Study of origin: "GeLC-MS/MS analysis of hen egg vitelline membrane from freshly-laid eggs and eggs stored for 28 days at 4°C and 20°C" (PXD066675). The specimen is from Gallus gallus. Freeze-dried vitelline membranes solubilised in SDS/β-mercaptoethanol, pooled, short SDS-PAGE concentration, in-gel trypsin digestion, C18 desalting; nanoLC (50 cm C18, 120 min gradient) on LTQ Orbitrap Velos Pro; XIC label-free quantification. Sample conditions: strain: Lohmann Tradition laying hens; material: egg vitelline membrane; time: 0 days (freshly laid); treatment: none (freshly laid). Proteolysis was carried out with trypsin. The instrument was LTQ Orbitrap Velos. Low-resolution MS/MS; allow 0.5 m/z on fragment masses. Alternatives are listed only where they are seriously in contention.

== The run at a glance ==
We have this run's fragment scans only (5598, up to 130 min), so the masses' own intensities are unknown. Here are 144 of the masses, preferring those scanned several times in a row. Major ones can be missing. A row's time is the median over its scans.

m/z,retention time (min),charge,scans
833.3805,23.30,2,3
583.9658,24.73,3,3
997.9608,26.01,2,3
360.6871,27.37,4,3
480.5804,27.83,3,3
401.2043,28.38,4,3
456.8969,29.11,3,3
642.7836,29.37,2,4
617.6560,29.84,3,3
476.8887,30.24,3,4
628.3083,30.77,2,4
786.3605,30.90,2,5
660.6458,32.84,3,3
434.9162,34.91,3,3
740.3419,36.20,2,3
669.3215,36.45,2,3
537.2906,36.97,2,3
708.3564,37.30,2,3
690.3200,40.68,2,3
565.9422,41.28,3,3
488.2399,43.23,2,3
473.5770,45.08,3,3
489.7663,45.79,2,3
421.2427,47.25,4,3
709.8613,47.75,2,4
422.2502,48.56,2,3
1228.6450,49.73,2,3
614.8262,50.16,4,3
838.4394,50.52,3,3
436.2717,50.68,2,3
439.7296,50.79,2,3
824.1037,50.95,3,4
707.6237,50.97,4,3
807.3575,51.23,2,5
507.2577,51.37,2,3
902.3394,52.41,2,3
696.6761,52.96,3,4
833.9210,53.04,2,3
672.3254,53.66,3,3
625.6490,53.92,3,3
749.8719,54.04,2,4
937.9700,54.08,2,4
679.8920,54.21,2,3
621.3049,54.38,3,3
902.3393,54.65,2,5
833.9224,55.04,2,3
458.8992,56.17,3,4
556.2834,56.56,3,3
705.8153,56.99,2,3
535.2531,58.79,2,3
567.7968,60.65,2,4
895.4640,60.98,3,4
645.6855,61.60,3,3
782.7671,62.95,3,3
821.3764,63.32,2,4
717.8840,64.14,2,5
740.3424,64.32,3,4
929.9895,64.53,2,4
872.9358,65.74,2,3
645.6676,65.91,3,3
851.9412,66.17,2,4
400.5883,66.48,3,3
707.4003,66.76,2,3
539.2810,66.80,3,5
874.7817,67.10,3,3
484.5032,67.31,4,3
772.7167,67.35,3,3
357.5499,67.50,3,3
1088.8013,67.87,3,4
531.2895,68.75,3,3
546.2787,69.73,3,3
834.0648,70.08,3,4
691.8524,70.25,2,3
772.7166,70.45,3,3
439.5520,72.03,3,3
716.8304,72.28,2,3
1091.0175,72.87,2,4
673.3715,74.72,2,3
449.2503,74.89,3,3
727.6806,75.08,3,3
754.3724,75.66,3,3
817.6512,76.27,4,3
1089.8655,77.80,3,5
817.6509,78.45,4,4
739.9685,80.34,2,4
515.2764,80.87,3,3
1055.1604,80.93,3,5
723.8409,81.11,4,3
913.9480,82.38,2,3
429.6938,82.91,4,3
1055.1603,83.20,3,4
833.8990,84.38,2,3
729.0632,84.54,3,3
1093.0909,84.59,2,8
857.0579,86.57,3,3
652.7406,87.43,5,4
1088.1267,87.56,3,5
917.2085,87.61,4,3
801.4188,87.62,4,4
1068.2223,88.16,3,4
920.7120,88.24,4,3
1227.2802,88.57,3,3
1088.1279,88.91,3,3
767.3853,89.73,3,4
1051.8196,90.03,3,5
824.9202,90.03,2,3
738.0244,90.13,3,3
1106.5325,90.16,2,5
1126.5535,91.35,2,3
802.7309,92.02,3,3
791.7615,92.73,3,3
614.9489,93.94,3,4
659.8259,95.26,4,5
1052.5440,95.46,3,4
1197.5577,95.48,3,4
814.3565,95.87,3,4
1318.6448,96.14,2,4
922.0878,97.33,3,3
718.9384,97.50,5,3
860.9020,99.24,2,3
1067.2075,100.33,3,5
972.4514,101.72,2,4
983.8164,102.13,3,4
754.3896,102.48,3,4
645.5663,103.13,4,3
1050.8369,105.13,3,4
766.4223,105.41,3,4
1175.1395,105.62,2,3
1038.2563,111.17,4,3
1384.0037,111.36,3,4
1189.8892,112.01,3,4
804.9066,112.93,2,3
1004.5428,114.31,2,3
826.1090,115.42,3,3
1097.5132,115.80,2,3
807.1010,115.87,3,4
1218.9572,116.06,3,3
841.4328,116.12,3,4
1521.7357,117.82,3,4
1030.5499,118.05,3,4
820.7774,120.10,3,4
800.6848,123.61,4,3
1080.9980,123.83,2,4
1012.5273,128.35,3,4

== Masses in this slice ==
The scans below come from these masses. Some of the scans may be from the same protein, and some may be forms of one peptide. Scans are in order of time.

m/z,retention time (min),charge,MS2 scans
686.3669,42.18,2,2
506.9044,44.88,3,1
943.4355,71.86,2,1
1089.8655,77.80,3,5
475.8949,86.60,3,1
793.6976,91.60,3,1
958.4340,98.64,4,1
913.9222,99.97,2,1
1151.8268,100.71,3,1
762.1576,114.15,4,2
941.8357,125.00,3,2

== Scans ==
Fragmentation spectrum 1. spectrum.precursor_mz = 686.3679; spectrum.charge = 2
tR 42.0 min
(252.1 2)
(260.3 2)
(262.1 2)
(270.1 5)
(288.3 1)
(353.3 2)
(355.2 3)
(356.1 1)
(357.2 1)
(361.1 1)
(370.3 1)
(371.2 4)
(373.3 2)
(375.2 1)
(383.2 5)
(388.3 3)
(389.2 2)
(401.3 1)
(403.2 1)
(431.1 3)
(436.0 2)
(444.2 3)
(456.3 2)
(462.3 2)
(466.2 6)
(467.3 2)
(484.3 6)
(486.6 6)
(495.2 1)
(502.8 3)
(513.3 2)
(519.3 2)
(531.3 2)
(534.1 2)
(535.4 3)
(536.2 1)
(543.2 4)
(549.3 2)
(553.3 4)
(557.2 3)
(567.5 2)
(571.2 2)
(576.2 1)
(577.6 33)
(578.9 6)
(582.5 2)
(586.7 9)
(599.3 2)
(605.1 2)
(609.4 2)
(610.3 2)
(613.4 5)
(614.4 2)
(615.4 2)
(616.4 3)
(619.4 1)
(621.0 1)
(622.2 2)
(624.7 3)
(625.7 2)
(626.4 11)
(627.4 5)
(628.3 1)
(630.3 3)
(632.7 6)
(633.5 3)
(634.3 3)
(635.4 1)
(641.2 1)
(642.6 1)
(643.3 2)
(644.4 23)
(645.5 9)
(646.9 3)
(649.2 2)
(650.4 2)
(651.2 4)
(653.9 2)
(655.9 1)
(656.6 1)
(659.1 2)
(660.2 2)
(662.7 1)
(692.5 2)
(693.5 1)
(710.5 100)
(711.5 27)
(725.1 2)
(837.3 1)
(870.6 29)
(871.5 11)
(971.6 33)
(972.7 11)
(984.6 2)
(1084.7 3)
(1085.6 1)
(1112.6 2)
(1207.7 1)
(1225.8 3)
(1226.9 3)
Fragment assignments: 388.3 [y3] | 613.4 [y5] | 710.5 [y6] | 870.6 [y7] | 971.6 [y8] | 586.7 [y10^2] | 984.6 [b9] | 1225.8 [b11] | 577.6 [y10-18^2] | 484.3 [b5-18] | 644.4 [b6-18] | 373.3 [a4] | 614.4 [y5 iso1] | 645.5 [b6-18 iso1] | 711.5 [y6 iso1] | 871.5 [y7 iso1] | 972.7 [y8 iso1] | 1226.9 [b11 iso1]
Peptide candidates:
1. LSSITC(+57.02)PPQQLK, probability 99%

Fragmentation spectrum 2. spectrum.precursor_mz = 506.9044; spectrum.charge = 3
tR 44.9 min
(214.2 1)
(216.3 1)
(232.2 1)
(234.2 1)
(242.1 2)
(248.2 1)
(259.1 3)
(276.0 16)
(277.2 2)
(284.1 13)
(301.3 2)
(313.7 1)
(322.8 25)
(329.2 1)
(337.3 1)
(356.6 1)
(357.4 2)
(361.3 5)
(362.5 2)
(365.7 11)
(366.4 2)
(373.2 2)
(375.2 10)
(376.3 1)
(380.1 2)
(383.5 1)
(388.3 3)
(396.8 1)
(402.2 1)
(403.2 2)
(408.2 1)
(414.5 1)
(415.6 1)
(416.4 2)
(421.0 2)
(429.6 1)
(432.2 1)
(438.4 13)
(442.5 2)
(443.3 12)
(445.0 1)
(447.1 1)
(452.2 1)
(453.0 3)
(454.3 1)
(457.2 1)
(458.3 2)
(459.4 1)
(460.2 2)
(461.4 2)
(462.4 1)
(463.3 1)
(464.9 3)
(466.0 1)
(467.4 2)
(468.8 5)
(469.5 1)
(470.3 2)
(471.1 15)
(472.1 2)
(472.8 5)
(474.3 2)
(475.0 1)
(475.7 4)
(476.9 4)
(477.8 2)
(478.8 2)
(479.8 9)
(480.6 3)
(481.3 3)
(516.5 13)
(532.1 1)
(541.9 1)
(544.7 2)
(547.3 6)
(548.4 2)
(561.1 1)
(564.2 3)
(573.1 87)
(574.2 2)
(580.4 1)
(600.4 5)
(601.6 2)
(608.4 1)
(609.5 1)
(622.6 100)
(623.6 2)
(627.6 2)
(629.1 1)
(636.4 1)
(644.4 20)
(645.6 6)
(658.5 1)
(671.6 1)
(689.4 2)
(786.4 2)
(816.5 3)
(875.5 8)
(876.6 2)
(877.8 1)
Fragment assignments: 361.3 [y2] | 644.4 [y5] | 322.8 [y5^2] | 816.5 [y7] | 472.8 [y8^2] | 516.5 [y9^2] | 573.1 [y10^2] | 622.6 [y11^2] | 276.0 [b2] | 375.2 [b3] | 875.5 [b8] | 438.4 [b8^2] | 470.3 [b4-18] | 376.3 [b3 iso1] | 645.6 [y5 iso1] | 876.6 [b8 iso1]
Peptide candidates:
1. DC(+57.02)VLSKGDPGEWR, probability 99%

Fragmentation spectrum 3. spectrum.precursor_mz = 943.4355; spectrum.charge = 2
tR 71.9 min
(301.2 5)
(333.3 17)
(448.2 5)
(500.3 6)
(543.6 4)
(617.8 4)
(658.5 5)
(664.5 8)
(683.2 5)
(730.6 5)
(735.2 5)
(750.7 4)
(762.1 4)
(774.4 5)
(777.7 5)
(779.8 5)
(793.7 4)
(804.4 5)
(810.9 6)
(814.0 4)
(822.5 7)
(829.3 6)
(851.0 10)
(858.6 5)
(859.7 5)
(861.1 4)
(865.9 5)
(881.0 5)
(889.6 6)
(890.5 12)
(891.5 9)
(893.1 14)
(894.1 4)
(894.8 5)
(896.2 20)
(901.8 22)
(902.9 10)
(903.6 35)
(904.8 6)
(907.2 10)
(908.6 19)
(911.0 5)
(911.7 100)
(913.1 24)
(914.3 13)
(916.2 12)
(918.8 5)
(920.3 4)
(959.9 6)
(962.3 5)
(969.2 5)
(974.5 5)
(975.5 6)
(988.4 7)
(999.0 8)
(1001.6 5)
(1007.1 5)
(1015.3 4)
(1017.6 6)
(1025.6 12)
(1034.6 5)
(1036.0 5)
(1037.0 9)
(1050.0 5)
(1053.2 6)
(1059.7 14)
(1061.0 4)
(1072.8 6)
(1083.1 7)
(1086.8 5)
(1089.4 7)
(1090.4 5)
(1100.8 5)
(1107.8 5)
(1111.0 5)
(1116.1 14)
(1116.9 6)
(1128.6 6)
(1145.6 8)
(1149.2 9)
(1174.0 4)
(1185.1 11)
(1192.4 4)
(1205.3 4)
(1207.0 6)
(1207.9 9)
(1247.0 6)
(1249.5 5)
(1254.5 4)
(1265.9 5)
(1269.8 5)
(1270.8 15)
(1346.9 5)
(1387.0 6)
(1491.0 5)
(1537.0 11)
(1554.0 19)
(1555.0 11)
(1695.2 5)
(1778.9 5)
Fragment assignments: 333.3 [y2] | 908.6 [y7] | 1037.0 [y8] | 1270.8 [y10] | 301.2 [b3] | 1107.8 [b10] | 1554.0 [b14] | 543.6 [y4-18] | 890.5 [y7-18] | 822.5 [a8] | 1555.0 [b14 iso1]
Peptide candidates:
1. NGEVTDSFKEM(+15.99)ALDWK, probability 80%

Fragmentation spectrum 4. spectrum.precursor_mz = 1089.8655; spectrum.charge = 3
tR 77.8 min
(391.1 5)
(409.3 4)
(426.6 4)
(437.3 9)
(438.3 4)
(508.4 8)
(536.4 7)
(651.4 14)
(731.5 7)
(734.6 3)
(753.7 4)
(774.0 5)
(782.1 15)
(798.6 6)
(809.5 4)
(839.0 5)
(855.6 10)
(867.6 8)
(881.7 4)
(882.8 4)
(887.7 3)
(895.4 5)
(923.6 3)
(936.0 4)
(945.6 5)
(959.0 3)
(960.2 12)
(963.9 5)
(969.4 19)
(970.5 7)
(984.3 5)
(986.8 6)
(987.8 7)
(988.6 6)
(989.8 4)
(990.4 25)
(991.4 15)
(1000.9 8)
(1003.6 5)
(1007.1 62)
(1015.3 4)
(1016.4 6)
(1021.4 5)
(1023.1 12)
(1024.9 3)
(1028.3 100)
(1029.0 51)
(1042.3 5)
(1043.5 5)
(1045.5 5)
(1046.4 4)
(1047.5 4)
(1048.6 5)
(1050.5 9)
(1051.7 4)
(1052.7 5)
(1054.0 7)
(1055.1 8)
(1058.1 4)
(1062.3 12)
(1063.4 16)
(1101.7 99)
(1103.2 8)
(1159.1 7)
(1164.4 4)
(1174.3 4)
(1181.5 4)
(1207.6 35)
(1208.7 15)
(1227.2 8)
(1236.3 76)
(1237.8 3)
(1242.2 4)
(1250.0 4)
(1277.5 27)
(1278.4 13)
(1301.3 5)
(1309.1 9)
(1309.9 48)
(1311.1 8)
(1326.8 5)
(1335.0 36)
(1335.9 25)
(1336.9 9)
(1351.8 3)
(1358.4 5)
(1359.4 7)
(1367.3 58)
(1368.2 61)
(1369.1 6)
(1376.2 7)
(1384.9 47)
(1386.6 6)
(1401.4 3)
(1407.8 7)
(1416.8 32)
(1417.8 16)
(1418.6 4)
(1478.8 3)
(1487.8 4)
Fragment assignments: none made
Peptide candidates: unidentified

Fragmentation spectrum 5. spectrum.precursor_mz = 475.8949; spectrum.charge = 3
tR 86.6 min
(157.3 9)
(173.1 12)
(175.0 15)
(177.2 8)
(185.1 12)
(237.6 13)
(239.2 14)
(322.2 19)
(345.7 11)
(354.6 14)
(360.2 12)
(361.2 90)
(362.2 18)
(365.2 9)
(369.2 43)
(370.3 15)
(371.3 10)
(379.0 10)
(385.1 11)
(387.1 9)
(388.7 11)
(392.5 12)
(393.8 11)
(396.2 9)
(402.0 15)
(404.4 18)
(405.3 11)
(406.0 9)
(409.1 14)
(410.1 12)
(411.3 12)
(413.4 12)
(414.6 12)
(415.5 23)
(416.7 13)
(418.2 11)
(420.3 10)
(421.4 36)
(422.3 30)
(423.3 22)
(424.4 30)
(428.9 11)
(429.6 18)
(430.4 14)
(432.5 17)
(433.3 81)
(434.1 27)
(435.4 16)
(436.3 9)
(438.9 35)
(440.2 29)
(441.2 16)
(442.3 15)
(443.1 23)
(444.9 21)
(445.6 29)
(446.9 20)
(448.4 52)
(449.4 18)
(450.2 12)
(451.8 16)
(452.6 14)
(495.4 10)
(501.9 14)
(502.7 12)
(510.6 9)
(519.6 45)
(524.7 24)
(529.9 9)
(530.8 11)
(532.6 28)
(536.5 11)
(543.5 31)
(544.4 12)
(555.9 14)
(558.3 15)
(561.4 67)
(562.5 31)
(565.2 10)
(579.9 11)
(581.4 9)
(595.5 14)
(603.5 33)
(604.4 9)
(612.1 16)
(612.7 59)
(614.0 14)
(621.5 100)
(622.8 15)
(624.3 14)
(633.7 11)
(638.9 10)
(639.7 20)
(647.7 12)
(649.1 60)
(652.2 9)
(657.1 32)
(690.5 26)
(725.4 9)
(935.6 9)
Fragment assignments: 175.0 [y1] | 361.2 [y2] | 561.4 [y4] | 690.5 [y5] | 621.5 [y10^2] | 657.1 [y11^2] | 185.1 [b2] | 433.3 [b8^2] | 424.4 [b8-18^2] | 362.2 [y2 iso1] | 562.5 [y4 iso1]
Peptide candidates:
1. IANADNLESIWR + an aluminium ion in place of three protons (+23.958 Da) (site open), probability 90%

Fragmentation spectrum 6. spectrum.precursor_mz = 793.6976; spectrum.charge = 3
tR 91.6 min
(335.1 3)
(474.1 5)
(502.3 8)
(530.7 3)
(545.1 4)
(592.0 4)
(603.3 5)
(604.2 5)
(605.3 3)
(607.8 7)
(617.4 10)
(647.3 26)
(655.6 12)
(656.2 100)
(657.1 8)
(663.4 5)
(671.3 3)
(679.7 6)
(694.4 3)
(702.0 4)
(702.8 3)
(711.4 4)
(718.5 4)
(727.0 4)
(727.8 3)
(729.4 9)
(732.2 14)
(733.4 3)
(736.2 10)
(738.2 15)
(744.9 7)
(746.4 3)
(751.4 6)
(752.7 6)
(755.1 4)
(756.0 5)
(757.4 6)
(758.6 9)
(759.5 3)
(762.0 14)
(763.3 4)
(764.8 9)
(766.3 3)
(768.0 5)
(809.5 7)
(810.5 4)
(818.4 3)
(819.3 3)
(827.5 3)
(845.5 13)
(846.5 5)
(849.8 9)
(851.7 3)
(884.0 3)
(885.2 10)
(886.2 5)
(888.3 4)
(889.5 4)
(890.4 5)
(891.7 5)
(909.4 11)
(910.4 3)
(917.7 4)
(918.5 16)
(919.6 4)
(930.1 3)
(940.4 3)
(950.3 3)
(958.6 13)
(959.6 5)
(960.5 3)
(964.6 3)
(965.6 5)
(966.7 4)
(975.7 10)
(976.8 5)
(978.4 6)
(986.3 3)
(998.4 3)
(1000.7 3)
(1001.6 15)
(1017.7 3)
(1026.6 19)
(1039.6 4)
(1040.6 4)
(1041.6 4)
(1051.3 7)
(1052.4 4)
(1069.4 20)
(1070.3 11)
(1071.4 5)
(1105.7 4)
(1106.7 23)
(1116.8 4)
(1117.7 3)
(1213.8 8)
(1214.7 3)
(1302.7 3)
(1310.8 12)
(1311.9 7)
Fragment assignments: 502.3 [y5] | 617.4 [y6] | 845.5 [y8] | 958.6 [y9] | 1310.8 [y13] | 656.2 [y13^2] | 736.2 [y14^2] | 809.5 [y15^2] | 975.7 [y18^2] | 909.4 [b8] | 1069.4 [b9] | 1051.3 [b9-18] | 846.5 [y8 iso1] | 910.4 [b8 iso1] | 959.6 [y9 iso1] | 1052.4 [b9-18 iso1] | 1070.3 [b9 iso1] | 1311.9 [y13 iso1]
Peptide candidates:
1. APC(+57.02)TDGC(+57.02)FC(+57.02)PPGTILDDLGGKK, probability 99%

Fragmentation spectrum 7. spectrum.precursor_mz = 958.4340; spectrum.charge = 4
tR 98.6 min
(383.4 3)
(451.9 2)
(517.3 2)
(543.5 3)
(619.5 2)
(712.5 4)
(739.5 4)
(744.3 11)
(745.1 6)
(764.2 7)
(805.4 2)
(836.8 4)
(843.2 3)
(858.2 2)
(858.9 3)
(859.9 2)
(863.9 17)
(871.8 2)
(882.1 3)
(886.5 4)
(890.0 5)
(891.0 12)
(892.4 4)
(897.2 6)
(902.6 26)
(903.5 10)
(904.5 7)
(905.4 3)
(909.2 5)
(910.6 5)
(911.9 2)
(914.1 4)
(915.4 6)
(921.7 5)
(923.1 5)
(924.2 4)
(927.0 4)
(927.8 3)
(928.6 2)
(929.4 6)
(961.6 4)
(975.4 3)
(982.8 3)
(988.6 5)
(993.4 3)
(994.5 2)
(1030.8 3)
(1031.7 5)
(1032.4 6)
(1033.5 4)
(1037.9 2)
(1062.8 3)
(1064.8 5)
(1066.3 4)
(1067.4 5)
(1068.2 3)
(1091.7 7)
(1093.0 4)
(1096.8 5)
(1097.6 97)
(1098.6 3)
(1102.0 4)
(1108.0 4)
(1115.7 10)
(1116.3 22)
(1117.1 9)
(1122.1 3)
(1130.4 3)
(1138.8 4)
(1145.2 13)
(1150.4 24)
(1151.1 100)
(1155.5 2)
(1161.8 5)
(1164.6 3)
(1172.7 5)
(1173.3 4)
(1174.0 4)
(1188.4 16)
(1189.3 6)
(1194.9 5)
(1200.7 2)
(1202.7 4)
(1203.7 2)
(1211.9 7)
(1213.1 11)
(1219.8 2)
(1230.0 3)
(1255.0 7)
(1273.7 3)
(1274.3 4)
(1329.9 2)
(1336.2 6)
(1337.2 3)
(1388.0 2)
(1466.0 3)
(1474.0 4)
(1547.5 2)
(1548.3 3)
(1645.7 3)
Fragment assignments: 517.3 [y4] | 805.4 [y7] | 902.6 [y8] | 1115.7 [y18^2] | 1172.7 [y19^2] | 891.0 [y21^3] | 1150.4 [y27^3] | 739.5 [b7] | 886.5 [b8] | 744.3 [y18^3 or b12^2] | 903.5 [y8 iso1]
Peptide candidates:
1. TPAIC(+57.02)PVFC(+57.02)DYYNPPDKHEWFYKPC(+57.02)GAPC(+57.02)LK, probability 99%

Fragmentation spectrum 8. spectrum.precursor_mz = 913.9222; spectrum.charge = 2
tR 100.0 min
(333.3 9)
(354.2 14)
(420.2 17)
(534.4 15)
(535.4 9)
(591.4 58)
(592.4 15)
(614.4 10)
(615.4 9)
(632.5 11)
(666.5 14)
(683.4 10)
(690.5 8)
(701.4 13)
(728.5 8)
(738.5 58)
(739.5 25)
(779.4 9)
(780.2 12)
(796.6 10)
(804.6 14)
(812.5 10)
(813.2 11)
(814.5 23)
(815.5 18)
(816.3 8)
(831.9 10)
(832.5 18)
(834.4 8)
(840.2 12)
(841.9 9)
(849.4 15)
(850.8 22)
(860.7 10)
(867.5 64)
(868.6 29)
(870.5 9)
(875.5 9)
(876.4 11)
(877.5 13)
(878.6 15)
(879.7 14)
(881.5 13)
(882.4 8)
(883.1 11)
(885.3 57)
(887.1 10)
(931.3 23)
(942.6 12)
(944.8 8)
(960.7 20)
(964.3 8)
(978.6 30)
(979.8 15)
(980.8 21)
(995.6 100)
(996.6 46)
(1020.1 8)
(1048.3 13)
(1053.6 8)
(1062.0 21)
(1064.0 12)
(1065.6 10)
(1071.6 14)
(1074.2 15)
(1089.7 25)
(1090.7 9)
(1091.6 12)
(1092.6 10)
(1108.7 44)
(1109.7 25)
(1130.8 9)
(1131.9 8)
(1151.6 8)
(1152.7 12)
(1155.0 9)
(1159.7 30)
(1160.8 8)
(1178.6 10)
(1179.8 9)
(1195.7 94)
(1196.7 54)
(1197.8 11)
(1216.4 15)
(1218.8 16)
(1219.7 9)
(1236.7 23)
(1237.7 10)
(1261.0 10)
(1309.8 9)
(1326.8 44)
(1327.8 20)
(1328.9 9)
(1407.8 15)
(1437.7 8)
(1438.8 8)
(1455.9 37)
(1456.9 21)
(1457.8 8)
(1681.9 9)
Fragment assignments: 333.3 [y2] | 420.2 [y3] | 534.4 [y4] | 591.4 [y5] | 738.5 [y6] | 867.5 [y7] | 995.6 [y8] | 1108.7 [y9] | 1195.7 [y10] | 1326.8 [y11] | 1455.9 [y12] | 728.5 [y12^2] | 632.5 [b6] | 832.5 [b8] | 960.7 [b9] | 1089.7 [b10] | 1236.7 [b11] | 1407.8 [b13] | 978.6 [y8-17] | 1309.8 [y11-17] | 614.4 [b6-18] | 701.4 [b7-18] | 814.5 [b8-18] | 942.6 [b9-18] | 1071.6 [b10-18] | 804.6 [a8] | 592.4 [y5 iso1] | 739.5 [y6 iso1] | 868.6 [y7 iso1] | 979.8 [y8-17 iso1] | 996.6 [y8 iso1] | 1109.7 [y9 iso1] | 1196.7 [y10 iso1] | 1237.7 [b11 iso1] | 1327.8 [y11 iso1] | 1456.9 [y12 iso1]
Peptide candidates:
1. GQSVEMSIQEFGNSWK, probability 99%

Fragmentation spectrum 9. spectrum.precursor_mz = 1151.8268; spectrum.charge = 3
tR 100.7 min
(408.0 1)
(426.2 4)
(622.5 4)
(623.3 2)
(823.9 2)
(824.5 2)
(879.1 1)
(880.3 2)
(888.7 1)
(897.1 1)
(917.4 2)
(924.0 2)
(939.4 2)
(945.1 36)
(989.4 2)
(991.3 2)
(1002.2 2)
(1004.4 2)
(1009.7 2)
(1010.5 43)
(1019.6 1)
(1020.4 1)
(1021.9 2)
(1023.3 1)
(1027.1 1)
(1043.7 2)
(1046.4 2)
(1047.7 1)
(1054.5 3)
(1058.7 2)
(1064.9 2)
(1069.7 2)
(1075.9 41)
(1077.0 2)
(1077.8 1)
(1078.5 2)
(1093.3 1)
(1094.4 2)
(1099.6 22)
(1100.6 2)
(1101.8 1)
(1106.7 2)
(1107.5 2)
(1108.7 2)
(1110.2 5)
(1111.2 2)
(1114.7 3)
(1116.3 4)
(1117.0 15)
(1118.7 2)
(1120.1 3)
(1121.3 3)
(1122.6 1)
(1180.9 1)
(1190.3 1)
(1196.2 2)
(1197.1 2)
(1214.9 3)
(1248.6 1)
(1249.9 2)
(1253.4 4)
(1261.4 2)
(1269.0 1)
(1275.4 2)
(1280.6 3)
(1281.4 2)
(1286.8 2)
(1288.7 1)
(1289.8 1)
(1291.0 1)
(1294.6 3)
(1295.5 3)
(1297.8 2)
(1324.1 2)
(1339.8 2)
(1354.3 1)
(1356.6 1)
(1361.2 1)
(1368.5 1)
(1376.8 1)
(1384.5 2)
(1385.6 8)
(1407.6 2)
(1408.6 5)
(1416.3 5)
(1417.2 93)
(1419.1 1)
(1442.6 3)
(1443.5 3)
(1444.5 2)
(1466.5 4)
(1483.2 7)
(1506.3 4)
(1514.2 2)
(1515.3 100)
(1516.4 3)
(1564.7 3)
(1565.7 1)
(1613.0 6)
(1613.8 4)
Fragment assignments: 917.4 [y7] | 1280.6 [y10] | 1443.5 [y11] | 1294.6 [y21^2] | 945.1 [y23^3] | 1010.5 [y25^3] | 1075.9 [y27^3] | 1099.6 [y28^3] | 426.2 [b5] | 622.5 [b7] | 1117.0 [y29-18^3] | 1295.5 [b13-18] | 1078.5 [b20-18^2] | 623.3 [b7 iso1] | 1281.4 [y10 iso1] | 1444.5 [y11 iso1]
Peptide candidates:
1. SAAPVPVPFC(+57.02)EGTC(+57.02)STYSVYSFENNEM(+15.99)EHK, probability 90%

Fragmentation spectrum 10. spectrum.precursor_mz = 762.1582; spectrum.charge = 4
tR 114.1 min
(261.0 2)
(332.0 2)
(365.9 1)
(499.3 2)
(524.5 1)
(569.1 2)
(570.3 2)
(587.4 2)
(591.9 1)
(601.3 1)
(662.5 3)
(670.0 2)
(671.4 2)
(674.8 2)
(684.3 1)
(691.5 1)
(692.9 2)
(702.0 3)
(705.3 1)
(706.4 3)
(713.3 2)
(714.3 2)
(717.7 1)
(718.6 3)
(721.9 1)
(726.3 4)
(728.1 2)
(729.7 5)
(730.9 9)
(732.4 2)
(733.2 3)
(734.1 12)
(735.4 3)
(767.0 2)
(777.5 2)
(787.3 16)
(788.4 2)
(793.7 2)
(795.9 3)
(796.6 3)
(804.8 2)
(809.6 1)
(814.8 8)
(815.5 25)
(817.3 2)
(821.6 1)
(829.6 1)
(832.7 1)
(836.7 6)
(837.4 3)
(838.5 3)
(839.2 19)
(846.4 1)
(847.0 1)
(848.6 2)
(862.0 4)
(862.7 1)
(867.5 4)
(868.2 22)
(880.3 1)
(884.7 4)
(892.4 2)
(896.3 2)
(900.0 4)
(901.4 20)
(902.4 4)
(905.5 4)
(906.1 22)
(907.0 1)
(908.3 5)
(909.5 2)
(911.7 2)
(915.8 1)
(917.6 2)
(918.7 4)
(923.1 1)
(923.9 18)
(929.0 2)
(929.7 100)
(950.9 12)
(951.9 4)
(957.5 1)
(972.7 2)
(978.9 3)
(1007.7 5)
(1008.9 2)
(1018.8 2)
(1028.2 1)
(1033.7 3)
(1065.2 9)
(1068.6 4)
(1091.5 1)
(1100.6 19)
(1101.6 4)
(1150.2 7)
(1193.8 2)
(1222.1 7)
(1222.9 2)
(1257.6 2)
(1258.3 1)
Fragment assignments: 662.5 [y5] | 777.5 [y6] | 848.6 [y7] | 787.3 [y14^2] | 836.7 [y15^2] | 950.9 [y17^2] | 734.1 [y20^3] | 901.4 [b10-17 or y16^2]
Peptide candidates:
1. LM(+15.99)ANSAGSVADLVEVGIRVEGLADVIM(+15.99)KR, probability 99%

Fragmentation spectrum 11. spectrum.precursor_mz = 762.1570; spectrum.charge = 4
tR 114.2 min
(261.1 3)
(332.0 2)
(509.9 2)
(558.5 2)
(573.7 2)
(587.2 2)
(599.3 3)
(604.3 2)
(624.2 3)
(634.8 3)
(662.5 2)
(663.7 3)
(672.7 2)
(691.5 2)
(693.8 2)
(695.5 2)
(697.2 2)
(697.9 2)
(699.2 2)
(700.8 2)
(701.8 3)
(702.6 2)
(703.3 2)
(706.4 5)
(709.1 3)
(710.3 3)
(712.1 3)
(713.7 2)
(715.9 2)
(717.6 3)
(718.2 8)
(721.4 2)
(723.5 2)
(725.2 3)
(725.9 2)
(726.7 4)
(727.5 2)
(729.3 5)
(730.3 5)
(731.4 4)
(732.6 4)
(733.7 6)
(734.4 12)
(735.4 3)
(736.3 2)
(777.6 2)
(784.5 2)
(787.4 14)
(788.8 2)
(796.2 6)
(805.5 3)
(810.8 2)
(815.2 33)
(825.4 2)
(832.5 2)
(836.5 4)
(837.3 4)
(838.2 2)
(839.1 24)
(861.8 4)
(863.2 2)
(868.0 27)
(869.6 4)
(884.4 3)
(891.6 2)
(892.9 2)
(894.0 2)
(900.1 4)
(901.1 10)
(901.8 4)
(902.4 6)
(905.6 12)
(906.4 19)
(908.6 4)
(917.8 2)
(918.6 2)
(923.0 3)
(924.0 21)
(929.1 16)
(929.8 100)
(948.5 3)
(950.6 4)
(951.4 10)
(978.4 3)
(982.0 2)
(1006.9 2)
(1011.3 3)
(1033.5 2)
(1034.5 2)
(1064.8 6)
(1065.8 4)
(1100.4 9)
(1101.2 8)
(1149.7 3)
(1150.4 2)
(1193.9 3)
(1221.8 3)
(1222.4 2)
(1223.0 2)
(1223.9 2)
The same precursor as scan 10 and at about the same time. Shared peaks include that scan's y5, y14^2 and y15^2.
Fragment assignments: 662.5 [y5] | 787.4 [y14^2] | 836.5 [y15^2] | 901.1 [y16^2] | 1100.4 [y20^2] | 1149.7 [y21^2] | 1221.8 [y23^2] | 815.2 [y23^3] | 868.0 [y25^3] | 905.6 [y26^3] | 929.1 [y27^3] | 261.1 [b2] | 1033.5 [b11]
Peptide candidates:
1. LM(+15.99)ANSAGSVADLVEVGIRVEGLADVIM(+15.99)KR, probability 99%

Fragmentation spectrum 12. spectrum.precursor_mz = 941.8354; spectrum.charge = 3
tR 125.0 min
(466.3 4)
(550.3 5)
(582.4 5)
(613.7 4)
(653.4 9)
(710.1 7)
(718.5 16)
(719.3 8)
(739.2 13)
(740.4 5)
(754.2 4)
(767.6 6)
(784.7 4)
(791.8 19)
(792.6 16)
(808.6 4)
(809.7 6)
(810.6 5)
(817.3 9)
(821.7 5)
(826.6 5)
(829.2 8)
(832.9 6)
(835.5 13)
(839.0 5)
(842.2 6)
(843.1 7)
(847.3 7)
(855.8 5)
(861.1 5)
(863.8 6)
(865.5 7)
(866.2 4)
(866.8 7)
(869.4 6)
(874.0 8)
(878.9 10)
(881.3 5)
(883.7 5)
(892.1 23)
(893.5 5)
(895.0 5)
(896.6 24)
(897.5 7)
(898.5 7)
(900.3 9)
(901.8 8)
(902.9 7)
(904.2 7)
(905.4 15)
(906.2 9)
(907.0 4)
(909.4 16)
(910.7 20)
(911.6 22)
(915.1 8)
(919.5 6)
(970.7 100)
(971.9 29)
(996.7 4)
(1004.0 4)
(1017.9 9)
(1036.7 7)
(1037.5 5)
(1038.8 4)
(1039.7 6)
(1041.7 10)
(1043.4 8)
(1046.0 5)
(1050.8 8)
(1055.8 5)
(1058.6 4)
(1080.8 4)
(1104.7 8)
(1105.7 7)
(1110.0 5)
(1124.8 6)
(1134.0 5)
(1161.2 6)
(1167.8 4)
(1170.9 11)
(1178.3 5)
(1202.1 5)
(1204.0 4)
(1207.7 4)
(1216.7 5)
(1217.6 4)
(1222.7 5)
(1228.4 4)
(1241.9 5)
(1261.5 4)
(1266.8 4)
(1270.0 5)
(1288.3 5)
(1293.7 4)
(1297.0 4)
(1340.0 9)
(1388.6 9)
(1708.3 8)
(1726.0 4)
Fragment assignments: 970.7 [y9] | 1041.7 [y10] | 1170.9 [y11] | 1241.9 [y12] | 1388.6 [y13] | 1043.4 [y19^2] | 1228.4 [y22^2] | 826.6 [b8] | 1036.7 [b10] | 1222.7 [b11] | 718.5 [b13^2] | 791.8 [b14^2] | 892.1 [b16^2] | 808.6 [b8-18] | 905.4 [b9-18] | 1037.5 [b10 iso1]
Peptide candidates:
1. IPASELQSPIWNVFAEAPSAVLENLK, probability 90%

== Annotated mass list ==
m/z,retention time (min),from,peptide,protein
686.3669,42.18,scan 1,LSSITC(+57.02)PPQQLK,MUC5B
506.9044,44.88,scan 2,DC(+57.02)VLSKGDPGEWR,MUC5B
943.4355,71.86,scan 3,NGEVTDSFKEM(+15.99)ALDWK (uncertain),"MUC5B, if the peptide is right"
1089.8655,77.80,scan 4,no label,-
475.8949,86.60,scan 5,"IANADNLESIWR, carrying an aluminium ion in place of three protons (+23.958 Da) at an undetermined site",VTG2
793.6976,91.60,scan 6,APC(+57.02)TDGC(+57.02)FC(+57.02)PPGTILDDLGGKK,MUC5B
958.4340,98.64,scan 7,TPAIC(+57.02)PVFC(+57.02)DYYNPPDKHEWFYKPC(+57.02)GAPC(+57.02)LK,MUC5B
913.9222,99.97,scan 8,GQSVEMSIQEFGNSWK,MUC5B
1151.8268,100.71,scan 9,SAAPVPVPFC(+57.02)EGTC(+57.02)STYSVYSFENNEM(+15.99)EHK,MUC5B
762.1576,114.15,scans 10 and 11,LM(+15.99)ANSAGSVADLVEVGIRVEGLADVIM(+15.99)KR,VTG2
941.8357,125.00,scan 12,IPASELQSPIWNVFAEAPSAVLENLK,a variant or close relative of VTG2

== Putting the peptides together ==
- Scans 1, 2, 6, 7, 8 and 9: 6 peptides of Mucin-5B (MUC5B, Q98UI9). These scans cover residues 283-295, 332-353, 1012-1027, 1117-1147, 1393-1404 and 2033-2062 of its 2108 residues. Scan 3 may belong here too.
- Scans 5, 10, 11 and 12: 3 peptides of Vitellogenin-2 (VTG2, P02845) or of its close relatives.